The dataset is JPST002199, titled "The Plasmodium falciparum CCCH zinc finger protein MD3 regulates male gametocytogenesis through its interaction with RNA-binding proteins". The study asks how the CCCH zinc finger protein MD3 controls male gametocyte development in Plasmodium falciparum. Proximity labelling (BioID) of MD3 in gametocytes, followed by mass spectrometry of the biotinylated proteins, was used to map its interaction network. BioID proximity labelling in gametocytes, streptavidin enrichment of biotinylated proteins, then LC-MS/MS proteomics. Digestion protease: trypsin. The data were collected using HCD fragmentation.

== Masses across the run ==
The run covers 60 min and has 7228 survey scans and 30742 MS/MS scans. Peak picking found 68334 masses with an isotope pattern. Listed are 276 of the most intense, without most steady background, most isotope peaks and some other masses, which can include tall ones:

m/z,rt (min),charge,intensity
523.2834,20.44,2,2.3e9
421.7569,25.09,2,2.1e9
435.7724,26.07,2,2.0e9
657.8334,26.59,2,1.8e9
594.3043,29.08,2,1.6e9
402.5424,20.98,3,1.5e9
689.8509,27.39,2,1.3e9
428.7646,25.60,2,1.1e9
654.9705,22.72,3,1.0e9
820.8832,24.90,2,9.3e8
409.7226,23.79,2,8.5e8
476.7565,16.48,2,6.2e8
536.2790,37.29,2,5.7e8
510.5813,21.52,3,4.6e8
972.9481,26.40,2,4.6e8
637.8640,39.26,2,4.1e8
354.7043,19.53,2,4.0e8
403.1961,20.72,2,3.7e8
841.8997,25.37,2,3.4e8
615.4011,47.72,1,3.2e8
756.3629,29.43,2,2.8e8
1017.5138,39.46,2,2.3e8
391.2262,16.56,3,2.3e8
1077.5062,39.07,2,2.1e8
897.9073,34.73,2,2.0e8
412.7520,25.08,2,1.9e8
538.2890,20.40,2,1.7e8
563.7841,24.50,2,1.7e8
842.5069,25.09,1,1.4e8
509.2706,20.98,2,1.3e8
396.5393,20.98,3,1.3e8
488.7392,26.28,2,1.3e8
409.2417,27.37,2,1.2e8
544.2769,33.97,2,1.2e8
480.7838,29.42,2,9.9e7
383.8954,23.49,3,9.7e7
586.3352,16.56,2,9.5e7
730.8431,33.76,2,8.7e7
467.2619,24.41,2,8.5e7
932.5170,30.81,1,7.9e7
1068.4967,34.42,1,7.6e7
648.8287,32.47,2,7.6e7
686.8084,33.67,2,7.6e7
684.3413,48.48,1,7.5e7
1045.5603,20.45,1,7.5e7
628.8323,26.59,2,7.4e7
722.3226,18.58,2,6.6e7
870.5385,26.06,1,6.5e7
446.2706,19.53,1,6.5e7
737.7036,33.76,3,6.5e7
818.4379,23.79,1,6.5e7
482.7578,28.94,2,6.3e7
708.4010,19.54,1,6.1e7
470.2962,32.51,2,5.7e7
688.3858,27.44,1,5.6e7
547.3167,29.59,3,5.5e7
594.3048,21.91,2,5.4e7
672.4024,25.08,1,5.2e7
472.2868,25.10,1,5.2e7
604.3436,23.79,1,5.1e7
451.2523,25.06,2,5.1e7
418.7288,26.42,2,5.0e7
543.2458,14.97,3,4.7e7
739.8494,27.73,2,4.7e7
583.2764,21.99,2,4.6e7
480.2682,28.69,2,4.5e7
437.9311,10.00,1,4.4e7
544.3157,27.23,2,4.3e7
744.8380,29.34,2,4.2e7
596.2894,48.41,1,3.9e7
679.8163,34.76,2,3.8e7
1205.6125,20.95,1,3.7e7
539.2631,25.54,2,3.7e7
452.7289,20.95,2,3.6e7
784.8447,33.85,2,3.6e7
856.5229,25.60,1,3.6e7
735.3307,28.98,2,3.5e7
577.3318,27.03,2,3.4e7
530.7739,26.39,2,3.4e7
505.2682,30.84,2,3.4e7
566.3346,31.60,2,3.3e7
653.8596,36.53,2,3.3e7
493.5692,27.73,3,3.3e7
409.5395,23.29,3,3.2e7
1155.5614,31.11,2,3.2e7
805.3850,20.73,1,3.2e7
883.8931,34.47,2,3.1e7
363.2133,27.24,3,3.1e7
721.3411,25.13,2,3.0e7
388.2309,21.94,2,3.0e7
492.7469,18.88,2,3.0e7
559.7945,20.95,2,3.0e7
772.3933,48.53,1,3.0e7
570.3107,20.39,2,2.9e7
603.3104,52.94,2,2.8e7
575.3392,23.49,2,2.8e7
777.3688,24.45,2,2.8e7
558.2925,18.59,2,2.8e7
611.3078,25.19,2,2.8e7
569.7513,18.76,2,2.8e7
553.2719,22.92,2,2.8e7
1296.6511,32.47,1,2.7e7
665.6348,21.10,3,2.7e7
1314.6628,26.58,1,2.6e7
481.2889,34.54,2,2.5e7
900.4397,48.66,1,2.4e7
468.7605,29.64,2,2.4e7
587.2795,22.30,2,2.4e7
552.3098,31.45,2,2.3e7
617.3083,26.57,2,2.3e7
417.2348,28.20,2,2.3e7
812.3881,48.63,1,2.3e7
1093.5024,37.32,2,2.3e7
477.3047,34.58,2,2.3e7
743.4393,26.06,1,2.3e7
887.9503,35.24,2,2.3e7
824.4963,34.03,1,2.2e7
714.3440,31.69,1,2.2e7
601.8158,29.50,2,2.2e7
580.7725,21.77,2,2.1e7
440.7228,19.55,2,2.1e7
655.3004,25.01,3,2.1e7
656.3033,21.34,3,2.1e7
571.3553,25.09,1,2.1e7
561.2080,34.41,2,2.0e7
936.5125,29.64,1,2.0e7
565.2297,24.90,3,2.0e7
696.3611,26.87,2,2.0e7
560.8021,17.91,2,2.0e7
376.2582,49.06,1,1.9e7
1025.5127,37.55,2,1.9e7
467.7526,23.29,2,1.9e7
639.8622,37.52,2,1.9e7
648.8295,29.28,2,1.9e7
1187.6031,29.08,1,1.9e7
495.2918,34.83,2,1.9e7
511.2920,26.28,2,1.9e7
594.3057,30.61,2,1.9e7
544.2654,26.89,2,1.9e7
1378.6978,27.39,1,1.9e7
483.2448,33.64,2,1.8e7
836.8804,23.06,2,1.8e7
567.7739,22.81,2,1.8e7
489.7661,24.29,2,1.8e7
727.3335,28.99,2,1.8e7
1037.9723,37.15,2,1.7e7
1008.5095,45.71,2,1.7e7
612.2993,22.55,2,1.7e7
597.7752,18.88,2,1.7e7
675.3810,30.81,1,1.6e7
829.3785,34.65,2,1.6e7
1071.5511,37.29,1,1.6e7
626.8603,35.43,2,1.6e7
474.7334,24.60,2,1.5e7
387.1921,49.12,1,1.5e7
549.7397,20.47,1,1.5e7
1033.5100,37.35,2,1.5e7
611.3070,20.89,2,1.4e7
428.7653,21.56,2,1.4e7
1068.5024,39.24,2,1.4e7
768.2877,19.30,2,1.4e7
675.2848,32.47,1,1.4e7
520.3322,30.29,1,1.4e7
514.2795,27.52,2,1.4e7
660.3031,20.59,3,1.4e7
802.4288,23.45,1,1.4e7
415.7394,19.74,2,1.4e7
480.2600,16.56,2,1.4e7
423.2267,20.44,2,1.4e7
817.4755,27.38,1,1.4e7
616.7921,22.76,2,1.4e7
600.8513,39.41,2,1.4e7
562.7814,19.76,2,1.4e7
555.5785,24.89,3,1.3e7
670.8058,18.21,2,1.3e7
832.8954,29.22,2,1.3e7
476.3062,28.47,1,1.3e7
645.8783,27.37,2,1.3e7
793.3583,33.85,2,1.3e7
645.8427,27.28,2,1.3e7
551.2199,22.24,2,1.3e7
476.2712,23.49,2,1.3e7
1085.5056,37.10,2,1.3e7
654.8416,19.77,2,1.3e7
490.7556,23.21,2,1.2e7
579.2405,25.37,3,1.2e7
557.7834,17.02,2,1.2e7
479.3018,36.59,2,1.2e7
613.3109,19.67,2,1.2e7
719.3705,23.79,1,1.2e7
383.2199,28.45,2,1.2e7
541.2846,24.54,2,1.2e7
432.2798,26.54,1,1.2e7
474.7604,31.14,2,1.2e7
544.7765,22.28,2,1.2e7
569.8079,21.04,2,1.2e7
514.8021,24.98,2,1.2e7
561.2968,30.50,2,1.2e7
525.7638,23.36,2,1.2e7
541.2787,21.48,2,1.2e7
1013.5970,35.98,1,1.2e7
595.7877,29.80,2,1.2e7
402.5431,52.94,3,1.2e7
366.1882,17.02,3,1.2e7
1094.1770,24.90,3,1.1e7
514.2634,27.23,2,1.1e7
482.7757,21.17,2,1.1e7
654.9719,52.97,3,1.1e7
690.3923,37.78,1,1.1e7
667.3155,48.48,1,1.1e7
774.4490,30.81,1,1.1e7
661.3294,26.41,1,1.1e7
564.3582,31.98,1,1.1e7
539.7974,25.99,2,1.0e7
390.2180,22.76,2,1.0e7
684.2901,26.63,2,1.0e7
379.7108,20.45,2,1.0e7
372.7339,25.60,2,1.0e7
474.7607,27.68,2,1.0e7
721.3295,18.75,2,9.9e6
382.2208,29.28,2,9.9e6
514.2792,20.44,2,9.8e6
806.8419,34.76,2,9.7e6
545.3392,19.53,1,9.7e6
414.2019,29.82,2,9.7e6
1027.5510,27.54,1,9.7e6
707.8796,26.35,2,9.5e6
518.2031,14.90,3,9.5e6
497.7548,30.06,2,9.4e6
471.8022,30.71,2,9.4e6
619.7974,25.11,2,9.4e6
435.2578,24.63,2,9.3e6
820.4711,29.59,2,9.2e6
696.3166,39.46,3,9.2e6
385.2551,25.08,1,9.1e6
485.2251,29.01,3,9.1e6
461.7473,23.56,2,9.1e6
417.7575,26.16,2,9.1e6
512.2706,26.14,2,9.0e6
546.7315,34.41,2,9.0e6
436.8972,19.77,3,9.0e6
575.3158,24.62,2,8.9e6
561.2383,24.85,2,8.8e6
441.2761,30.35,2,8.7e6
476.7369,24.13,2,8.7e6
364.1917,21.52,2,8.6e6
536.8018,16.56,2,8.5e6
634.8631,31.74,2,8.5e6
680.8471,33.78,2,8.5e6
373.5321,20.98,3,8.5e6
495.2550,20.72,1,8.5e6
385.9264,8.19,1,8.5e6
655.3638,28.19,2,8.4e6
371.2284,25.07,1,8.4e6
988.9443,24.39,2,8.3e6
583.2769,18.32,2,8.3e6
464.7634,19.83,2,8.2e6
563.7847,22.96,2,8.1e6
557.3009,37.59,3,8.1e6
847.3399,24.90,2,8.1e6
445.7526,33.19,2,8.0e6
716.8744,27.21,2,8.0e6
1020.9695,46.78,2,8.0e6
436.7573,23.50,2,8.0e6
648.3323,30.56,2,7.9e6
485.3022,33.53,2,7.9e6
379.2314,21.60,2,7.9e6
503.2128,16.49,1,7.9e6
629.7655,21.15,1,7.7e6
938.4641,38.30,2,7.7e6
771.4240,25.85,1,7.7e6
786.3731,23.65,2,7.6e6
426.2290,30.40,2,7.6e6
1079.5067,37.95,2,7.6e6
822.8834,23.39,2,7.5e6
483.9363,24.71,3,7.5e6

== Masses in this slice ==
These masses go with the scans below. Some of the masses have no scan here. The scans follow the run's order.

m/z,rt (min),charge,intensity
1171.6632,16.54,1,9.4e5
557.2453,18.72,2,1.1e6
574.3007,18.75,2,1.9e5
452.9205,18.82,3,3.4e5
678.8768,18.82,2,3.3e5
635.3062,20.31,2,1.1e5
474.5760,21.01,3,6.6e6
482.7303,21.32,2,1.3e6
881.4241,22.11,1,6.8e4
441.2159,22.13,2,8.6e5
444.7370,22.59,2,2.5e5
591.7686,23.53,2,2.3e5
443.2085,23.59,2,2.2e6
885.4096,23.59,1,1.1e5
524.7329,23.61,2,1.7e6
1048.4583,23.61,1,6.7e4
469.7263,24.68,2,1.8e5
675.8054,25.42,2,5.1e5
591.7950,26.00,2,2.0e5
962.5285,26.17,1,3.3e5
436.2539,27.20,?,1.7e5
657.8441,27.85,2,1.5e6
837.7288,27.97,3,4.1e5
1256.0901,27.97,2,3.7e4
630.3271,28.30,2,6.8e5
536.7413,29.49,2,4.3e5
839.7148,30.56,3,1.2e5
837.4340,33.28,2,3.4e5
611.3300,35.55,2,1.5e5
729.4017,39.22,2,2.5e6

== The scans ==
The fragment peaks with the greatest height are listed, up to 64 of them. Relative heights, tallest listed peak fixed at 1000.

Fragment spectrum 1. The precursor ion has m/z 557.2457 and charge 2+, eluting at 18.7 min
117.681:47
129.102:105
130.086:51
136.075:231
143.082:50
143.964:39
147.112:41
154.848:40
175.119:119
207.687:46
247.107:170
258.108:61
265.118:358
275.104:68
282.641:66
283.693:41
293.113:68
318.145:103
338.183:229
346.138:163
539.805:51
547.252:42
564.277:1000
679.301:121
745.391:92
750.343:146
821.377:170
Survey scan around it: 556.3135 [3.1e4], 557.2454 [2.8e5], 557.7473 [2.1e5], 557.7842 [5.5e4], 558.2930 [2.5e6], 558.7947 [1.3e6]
Assigned peaks: 136.075 (imm(Y)), 143.082 (int AA), 175.119 (y1), 258.108 (int AAD), 265.118 (a2), 275.104 (b2-H2O), 282.641 (y4++), 293.113 (b2), 338.183 (y2), 346.138 (b3-H2O), 547.252 (y4-NH3), 564.277 (y4), 679.301 (y5), 750.343 (y6), 821.377 (y7)
Peptide call: EYAADPEYR
Probability correct: 99%
Also possible: none found

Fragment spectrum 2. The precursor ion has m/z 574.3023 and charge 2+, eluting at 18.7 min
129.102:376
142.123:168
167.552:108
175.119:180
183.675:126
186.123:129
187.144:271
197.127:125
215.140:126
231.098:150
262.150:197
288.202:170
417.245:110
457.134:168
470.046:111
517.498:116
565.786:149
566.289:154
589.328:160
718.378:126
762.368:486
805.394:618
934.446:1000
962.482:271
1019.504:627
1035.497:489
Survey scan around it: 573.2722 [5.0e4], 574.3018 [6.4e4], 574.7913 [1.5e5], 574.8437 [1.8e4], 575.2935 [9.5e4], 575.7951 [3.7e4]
Assigned peaks: 175.119 (y1), 186.123 (b2), 288.202 (y2), 417.245 (y3), 565.786 (p-NH3++), 566.289 (p-NH3++ 13C), 762.368 (y6), 962.482 (y8), 1019.504 (y9)
Peptide call: KGSITEDELR
Probability correct: 99%
Also possible: none found

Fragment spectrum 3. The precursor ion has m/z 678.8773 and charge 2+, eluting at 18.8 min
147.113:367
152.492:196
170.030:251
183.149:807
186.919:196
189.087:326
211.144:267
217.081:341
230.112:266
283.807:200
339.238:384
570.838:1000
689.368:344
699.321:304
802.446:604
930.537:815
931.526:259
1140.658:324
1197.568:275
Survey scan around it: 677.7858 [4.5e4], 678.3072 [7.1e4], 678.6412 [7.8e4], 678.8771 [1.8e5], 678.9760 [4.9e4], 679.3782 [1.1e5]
Assigned peaks: 147.113 (y1), 183.149 (int PI-CO), 189.087 (a2), 211.144 (int PI), 217.081 (b2), 230.112 (int TQ), 339.238 (int PIK), 570.838 (y10++), 689.368 (y6), 802.446 (y7), 930.537 (y8), 1140.658 (y10)
Peptide call: SEPIKLTQQNAK
Probability correct: 90%
Also possible: none found

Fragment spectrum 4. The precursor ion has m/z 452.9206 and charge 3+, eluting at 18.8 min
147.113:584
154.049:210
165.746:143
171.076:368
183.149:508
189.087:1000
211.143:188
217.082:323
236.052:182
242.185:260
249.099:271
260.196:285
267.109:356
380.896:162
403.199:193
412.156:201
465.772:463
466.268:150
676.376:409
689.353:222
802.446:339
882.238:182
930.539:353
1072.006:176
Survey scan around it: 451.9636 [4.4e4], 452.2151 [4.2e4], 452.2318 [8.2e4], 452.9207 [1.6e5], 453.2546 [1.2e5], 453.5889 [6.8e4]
The same neutral mass as scan 3, at another charge and at about the same time. Shared peaks include scan 3's b2, y1, y6, y7 and y8.
Assigned peaks: 147.113 (y1), 183.149 (int PI-CO), 189.087 (a2), 211.143 (int PI), 217.082 (b2), 242.185 (int IK), 380.896 (y10+++), 465.772 (y8++), 689.353 (y6), 802.446 (y7), 930.539 (y8)
Peptide call: SEPIKLTQQNAK
Probability correct: 90%
Also possible: none found

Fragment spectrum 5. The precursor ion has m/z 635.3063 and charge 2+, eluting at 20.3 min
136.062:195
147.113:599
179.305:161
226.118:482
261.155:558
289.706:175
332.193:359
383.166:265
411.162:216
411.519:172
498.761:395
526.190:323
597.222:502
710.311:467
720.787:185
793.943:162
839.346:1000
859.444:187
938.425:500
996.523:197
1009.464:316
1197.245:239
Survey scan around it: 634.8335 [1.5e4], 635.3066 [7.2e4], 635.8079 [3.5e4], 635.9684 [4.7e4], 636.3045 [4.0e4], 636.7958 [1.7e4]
Assigned peaks: 147.113 (y1), 261.155 (y2), 332.193 (y3), 383.166 (a4), 411.162 (b4), 498.761 (y9++), 526.190 (b5), 597.222 (b6), 710.311 (b7), 839.346 (b8), 859.444 (y8), 938.425 (b9), 996.523 (y9), 1009.464 (b10)
Peptide call: SGEHDALEVANK
Probability correct: 99%
Also possible: none found

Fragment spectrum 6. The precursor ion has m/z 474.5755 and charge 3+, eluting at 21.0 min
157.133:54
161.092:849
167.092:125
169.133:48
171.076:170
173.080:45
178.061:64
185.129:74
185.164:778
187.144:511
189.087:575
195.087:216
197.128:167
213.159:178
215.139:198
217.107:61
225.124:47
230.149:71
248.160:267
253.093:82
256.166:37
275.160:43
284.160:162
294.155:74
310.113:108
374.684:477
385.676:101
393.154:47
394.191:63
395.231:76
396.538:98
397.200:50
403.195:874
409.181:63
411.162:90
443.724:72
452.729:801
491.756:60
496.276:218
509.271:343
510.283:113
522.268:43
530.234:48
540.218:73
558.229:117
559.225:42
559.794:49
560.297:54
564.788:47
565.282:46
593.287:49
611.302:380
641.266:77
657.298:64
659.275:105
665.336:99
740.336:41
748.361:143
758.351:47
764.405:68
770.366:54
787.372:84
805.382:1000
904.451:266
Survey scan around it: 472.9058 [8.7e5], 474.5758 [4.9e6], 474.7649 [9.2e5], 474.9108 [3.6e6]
Assigned peaks: none
Peptide call: not identified

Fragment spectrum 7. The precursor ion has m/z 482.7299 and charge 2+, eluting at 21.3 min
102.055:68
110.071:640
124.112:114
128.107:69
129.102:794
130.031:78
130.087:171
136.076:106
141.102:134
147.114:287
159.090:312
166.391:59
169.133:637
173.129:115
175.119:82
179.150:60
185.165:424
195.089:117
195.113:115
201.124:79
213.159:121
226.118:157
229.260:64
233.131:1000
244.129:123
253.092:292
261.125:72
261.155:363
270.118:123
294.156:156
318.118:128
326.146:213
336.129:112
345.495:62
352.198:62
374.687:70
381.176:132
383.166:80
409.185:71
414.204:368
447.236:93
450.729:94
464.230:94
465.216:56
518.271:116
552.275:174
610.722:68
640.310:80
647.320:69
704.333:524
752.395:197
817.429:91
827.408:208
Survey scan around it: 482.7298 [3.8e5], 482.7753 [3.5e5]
Assigned peaks: 102.055 (imm(E)), 129.102 (y1-H2O), 130.087 (y1-NH3), 147.114 (y1), 159.090 (imm(W)), 233.131 (a2), 244.129 (y2-NH3), 261.125 (b2), 261.155 (y2), 447.236 (y3), 450.729 (p-CH4SO++), 518.271 (y4), 640.310 (b6-CH4SO), 647.320 (y5), 704.333 (y6), 817.429 (y7)
Peptide call: M(ox)IGEAWNK
Probability correct: 99%
Also possible: none found

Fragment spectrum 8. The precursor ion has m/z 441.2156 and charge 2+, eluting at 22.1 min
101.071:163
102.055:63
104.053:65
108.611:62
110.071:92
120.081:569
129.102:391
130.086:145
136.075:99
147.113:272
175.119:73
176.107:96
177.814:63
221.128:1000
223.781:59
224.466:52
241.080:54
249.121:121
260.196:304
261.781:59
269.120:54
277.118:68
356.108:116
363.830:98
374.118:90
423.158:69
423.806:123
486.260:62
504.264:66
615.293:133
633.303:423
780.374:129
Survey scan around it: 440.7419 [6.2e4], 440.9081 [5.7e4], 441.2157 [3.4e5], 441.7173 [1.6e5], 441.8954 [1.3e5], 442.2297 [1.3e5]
Assigned peaks: 102.055 (imm(E)), 120.081 (imm(F)), 129.102 (y1-H2O), 130.086 (y1-NH3), 147.113 (y1), 221.128 (a2), 249.121 (b2), 260.196 (y2), 277.118 (int FE), 356.108 (int EED-H2O), 374.118 (int EED), 486.260 (y4-H2O), 504.264 (y4), 615.293 (y5-H2O), 633.303 (y5), 780.374 (y6)
Peptide call: TFEEDLK
Probability correct: 99%
Also possible: none found

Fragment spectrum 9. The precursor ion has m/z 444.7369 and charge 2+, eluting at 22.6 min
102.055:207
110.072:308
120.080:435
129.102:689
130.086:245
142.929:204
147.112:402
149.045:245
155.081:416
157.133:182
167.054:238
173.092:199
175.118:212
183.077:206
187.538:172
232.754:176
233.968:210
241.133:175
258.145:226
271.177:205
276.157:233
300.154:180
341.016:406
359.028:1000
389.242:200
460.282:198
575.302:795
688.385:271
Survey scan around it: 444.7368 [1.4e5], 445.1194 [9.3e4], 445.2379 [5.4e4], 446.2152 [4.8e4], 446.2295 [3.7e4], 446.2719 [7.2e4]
Assigned peaks: 102.055 (a1), 129.102 (y1-H2O), 130.086 (y1-NH3), 147.112 (y1), 173.092 (a2), 183.077 (b2-H2O), 258.145 (y2-H2O), 276.157 (y2), 300.154 (int AID), 389.242 (y3), 460.282 (y4), 575.302 (y5), 688.385 (y6)
Peptide call: EAIDALEK
Probability correct: 99%
Also possible: none found

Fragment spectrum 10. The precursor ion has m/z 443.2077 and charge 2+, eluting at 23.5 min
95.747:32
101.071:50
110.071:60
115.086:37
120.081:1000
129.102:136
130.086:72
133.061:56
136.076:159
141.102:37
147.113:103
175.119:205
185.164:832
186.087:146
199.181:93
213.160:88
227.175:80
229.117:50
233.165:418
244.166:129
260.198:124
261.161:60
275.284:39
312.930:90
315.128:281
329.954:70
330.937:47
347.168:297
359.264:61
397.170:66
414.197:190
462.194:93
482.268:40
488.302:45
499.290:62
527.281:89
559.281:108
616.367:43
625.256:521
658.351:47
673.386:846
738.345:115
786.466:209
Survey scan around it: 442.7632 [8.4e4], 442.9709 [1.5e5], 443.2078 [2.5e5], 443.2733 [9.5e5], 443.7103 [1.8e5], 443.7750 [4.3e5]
Assigned peaks: 120.081 (imm(F)), 136.076 (imm(Y)), 175.119 (y1), 233.165 (a2), 261.161 (b2), 347.168 (y3), 462.194 (y4), 625.256 (y5), 738.345 (y6)
Peptide call: FLYDGDR
Probability correct: 99%
Also possible: none found

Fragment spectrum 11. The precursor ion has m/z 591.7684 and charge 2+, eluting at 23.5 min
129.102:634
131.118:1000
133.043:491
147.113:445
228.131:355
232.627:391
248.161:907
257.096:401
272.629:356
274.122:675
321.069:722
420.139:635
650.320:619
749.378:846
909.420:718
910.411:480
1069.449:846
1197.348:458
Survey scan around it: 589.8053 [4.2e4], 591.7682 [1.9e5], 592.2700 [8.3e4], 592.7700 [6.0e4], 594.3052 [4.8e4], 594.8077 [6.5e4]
Assigned peaks: 129.102 (y1-H2O), 133.043 (imm(C(cam))), 147.113 (y1), 248.161 (y2), 274.122 (b2), 321.069 (int C(cam)C(cam)), 420.139 (int C(cam)C(cam)V), 650.320 (y5), 909.420 (y7), 1069.449 (y8)
Peptide call: IC(cam)C(cam)VC(cam)LETK
Probability correct: 99%
Also possible: none found

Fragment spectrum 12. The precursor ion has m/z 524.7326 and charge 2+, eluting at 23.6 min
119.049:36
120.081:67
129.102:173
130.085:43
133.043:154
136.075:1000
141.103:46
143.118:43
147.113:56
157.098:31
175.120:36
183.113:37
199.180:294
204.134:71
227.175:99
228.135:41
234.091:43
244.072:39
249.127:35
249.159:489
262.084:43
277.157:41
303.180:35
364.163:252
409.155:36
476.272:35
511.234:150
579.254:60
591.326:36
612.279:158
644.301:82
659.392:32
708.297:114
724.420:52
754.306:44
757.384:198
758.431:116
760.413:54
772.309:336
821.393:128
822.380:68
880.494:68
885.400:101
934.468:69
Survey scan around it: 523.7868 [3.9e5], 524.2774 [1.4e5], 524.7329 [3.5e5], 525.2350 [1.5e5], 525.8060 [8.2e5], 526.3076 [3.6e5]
Assigned peaks: 120.081 (imm(F)), 129.102 (y1-H2O), 130.085 (y1-NH3), 133.043 (imm(C(cam))), 136.075 (imm(Y)), 147.113 (y1), 204.134 (y2), 234.091 (int C(cam)T-CO), 249.159 (a2), 262.084 (int C(cam)T), 277.157 (b2), 364.163 (y3), 409.155 (int C(cam)TF), 511.234 (y4), 612.279 (y5), 754.306 (y6-H2O), 772.309 (y6), 885.400 (y7)
Peptide call: YLC(cam)TFC(cam)GK
Probability correct: 99%
Also possible: none found

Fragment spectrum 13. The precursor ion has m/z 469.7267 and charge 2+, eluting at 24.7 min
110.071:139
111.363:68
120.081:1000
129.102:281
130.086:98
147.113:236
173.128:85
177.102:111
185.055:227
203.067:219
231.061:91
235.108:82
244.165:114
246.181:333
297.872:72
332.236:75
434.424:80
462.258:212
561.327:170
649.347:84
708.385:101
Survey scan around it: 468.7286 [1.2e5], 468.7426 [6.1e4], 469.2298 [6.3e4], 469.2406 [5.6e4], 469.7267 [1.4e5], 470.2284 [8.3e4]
Assigned peaks: 120.081 (imm(F)), 129.102 (y1-H2O), 130.086 (y1-NH3), 147.113 (y1), 203.067 (a2), 231.061 (b2), 246.181 (y2), 462.258 (y4), 561.327 (y5), 708.385 (y6)
Peptide call: DDFVTDVK
Probability correct: 99%
Also possible: none found

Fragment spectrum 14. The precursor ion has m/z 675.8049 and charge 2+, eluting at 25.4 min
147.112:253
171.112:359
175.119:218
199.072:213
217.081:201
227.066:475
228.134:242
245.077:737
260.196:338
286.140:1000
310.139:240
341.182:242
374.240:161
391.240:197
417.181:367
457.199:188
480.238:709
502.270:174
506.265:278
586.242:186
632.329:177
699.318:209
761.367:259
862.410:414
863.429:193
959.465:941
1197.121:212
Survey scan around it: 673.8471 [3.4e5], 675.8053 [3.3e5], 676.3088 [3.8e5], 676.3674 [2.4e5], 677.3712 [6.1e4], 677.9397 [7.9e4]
Assigned peaks: 147.112 (y1), 217.081 (a2), 227.066 (b2-H2O), 228.134 (int LN), 245.077 (b2), 374.240 (y3), 480.238 (y8++), 632.329 (y5), 699.318 (int PTEEEL), 761.367 (y6), 862.410 (y7), 959.465 (y8)
Peptide call: EDFPTEEELNK
Probability correct: 99%
Also possible: none found

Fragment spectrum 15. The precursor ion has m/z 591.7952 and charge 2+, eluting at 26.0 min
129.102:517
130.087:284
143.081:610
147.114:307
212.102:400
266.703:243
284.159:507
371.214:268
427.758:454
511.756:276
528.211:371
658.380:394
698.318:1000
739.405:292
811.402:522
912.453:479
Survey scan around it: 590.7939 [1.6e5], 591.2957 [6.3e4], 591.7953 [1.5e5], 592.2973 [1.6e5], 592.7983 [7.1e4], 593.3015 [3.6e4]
Assigned peaks: 129.102 (y1-H2O), 130.087 (y1-NH3), 143.081 (b2), 147.114 (y1), 511.756 (y9-H2O++), 528.211 (y4), 698.318 (y6), 811.402 (y7), 912.453 (y8)
Peptide call: AAQTIGICYDK
Probability correct: 99%
Also possible: none found

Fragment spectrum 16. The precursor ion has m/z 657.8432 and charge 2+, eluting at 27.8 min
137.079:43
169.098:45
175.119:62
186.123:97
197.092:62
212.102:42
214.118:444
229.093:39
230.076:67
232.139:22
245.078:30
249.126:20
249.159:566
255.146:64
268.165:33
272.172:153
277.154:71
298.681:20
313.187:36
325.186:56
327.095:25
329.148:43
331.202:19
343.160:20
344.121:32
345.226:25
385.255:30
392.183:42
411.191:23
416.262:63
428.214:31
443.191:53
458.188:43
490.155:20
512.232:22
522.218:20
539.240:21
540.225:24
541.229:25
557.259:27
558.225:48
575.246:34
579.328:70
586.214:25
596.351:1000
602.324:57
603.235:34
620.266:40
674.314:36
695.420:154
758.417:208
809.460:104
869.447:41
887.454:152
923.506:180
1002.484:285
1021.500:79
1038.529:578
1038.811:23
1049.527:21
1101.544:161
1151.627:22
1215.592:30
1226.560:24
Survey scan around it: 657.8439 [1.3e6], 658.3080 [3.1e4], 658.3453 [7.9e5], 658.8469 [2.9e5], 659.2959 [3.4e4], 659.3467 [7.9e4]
Assigned peaks: 175.119 (y1), 212.102 (int PN), 229.093 (int NN), 230.076 (int DN), 249.159 (a2), 255.146 (y2-NH3), 272.172 (y2), 277.154 (b2), 298.681 (y5++), 325.186 (int PNL), 343.160 (int IDN), 344.121 (int DNN), 385.255 (y3), 392.183 (b3), 443.191 (int DNNV), 579.328 (y5-NH3), 596.351 (y5), 603.235 (b5-NH3), 620.266 (b5), 695.420 (y6), 809.460 (y7), 923.506 (y8), 1021.500 (y9-NH3), 1038.529 (y9), 1151.627 (y10)
Peptide call: YIDNNVPNLPR
Probability correct: 99%
Also possible: none found
Likely co-fragmented peptide: VNVDEVGGEALGR/2 at m/z 657.83, with 214.118 (b2), 232.139 (y2), 313.187 (b3), 345.226 (y3), 416.262 (y4), 428.214 (b4), 557.259 (b5), 602.324 (y6), 758.417 (y8), 887.454 (y9), 1002.484 (y10), 1215.592 (y12)

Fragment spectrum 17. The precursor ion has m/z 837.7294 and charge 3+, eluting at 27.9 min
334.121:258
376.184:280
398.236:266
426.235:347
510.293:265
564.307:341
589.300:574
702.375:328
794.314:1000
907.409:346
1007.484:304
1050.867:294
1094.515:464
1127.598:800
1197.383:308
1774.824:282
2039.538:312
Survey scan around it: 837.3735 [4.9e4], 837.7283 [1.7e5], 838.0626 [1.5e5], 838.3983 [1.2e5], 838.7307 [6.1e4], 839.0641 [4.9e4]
Assigned peaks: 376.184 (y3), 426.235 (int PTNI), 564.307 (y10++), 589.300 (y5), 702.375 (y6), 794.314 (b7), 907.409 (b8), 1127.598 (y10)
Peptide call: NAHNNNEISSSTDPTNIINVNDK
Probability correct: 90%
Also possible: none found

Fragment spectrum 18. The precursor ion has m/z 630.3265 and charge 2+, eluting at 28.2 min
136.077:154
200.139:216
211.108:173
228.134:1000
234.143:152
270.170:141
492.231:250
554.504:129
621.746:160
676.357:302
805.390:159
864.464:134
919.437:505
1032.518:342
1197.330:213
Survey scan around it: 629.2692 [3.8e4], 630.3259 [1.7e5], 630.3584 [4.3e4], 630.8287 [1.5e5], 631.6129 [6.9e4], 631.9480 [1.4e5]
Assigned peaks: 200.139 (a2), 211.108 (b2-NH3), 228.134 (b2), 234.143 (y2), 492.231 (y4), 676.357 (y6), 805.390 (y7), 919.437 (y8), 1032.518 (y9)
Peptide call: ININEAIEESK
Probability correct: 99%
Also possible: none found

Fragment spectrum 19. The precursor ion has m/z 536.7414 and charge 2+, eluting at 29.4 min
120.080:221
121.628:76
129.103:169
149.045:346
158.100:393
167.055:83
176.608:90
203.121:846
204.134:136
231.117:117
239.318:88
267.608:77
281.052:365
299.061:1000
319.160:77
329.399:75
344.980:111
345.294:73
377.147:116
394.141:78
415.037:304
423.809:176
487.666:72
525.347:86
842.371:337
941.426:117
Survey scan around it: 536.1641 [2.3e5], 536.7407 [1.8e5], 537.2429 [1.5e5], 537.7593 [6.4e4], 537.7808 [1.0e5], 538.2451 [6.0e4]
Assigned peaks: 120.080 (imm(F)), 129.103 (y1-H2O), 203.121 (a2), 204.134 (y2), 231.117 (b2), 319.160 (y3), 377.147 (int FND), 842.371 (y7), 941.426 (y8)
Peptide call: MVFNDFDGK
Probability correct: 99%
Also possible: none found

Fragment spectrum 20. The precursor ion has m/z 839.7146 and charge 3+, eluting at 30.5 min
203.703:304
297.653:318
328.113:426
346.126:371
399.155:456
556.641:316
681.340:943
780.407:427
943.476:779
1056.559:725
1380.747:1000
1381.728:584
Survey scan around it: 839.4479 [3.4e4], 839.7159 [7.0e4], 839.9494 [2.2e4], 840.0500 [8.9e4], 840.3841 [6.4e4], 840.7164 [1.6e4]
Assigned peaks: 328.113 (b3-H2O), 346.126 (b3), 399.155 (b4-H2O), 681.340 (y6), 780.407 (y7), 943.476 (y8), 1056.559 (y9), 1380.747 (y12)
Peptide call: DETAASDC(cam)ADTPNILYVGPHQSR
Probability correct: 90%
Also possible: none found

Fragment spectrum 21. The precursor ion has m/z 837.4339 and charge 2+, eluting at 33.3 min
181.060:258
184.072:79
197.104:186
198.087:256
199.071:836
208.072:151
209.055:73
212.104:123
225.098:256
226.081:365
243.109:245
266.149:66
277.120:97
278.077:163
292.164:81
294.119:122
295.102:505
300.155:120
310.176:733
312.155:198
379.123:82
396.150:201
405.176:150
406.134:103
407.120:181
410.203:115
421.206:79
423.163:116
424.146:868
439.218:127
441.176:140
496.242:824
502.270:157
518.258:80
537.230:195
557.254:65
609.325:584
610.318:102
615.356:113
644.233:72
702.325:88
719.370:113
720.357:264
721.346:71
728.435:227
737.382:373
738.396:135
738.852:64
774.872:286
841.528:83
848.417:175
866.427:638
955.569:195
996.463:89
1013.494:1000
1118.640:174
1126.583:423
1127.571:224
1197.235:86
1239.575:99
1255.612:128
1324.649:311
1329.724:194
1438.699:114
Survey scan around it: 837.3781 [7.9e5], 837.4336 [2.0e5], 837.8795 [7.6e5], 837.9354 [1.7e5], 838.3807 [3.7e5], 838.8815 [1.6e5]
Assigned peaks: 502.270 (y4), 615.356 (y5), 728.435 (y6), 841.528 (y7), 955.569 (y8), 1118.640 (y9), 1329.724 (y11)
Peptide call: ETNPNYNILINNVR
Probability correct: 90%
Also possible: none found

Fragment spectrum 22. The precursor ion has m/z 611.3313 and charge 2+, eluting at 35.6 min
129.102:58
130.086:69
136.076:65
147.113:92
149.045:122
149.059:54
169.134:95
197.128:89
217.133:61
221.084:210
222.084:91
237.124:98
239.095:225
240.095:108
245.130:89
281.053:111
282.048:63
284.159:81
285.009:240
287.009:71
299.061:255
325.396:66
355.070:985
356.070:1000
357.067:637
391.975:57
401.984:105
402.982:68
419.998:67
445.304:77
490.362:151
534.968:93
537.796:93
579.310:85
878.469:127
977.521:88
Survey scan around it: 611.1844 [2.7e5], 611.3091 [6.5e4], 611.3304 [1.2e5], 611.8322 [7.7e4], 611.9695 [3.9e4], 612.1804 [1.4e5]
Assigned peaks: 129.102 (y1-H2O), 130.086 (y1-NH3), 147.113 (y1), 217.133 (a2), 245.130 (b2), 537.796 (y10++), 579.310 (y5), 878.469 (y8), 977.521 (y9)
Peptide call: FPVEAVTIMSK
Probability correct: 90%
Also possible: none found

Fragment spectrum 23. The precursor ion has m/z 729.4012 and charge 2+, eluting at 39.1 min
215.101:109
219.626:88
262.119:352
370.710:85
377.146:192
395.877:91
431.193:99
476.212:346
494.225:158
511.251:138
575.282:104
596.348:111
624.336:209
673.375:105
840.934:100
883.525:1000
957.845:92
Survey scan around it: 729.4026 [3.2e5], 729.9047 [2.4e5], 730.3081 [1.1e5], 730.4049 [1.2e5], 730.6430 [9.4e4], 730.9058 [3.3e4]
Assigned peaks: 215.101 (b2), 262.119 (int FN), 377.146 (int DFN), 476.212 (b4), 511.251 (int PIENG), 575.282 (b5), 624.336 (int PIENGI), 673.375 (y6), 883.525 (y8)
Peptide call: VDFNVPIENGIIK
Probability correct: 90%
Also possible: none found

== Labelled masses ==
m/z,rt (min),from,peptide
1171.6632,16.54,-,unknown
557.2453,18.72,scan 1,EYAADPEYR
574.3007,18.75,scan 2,KGSITEDELR
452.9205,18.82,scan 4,SEPIKLTQQNAK
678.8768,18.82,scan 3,SEPIKLTQQNAK
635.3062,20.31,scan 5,SGEHDALEVANK
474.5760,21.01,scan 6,unknown
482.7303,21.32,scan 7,M(ox)IGEAWNK
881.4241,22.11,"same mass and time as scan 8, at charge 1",TFEEDLK
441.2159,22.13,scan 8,TFEEDLK
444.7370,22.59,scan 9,EAIDALEK
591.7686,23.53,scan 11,IC(cam)C(cam)VC(cam)LETK
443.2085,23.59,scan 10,FLYDGDR
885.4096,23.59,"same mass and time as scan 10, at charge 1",FLYDGDR
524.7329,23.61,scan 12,YLC(cam)TFC(cam)GK
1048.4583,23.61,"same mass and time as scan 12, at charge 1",YLC(cam)TFC(cam)GK
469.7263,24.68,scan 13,DDFVTDVK
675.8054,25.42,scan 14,EDFPTEEELNK
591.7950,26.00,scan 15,AAQTIGICYDK
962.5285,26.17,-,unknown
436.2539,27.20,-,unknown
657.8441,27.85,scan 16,YIDNNVPNLPR
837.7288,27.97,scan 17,NAHNNNEISSSTDPTNIINVNDK
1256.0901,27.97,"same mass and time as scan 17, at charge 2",NAHNNNEISSSTDPTNIINVNDK
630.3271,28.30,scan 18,ININEAIEESK
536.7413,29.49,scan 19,MVFNDFDGK
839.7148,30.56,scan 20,DETAASDC(cam)ADTPNILYVGPHQSR
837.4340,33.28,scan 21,ETNPNYNILINNVR
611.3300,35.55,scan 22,FPVEAVTIMSK
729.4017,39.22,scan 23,VDFNVPIENGIIK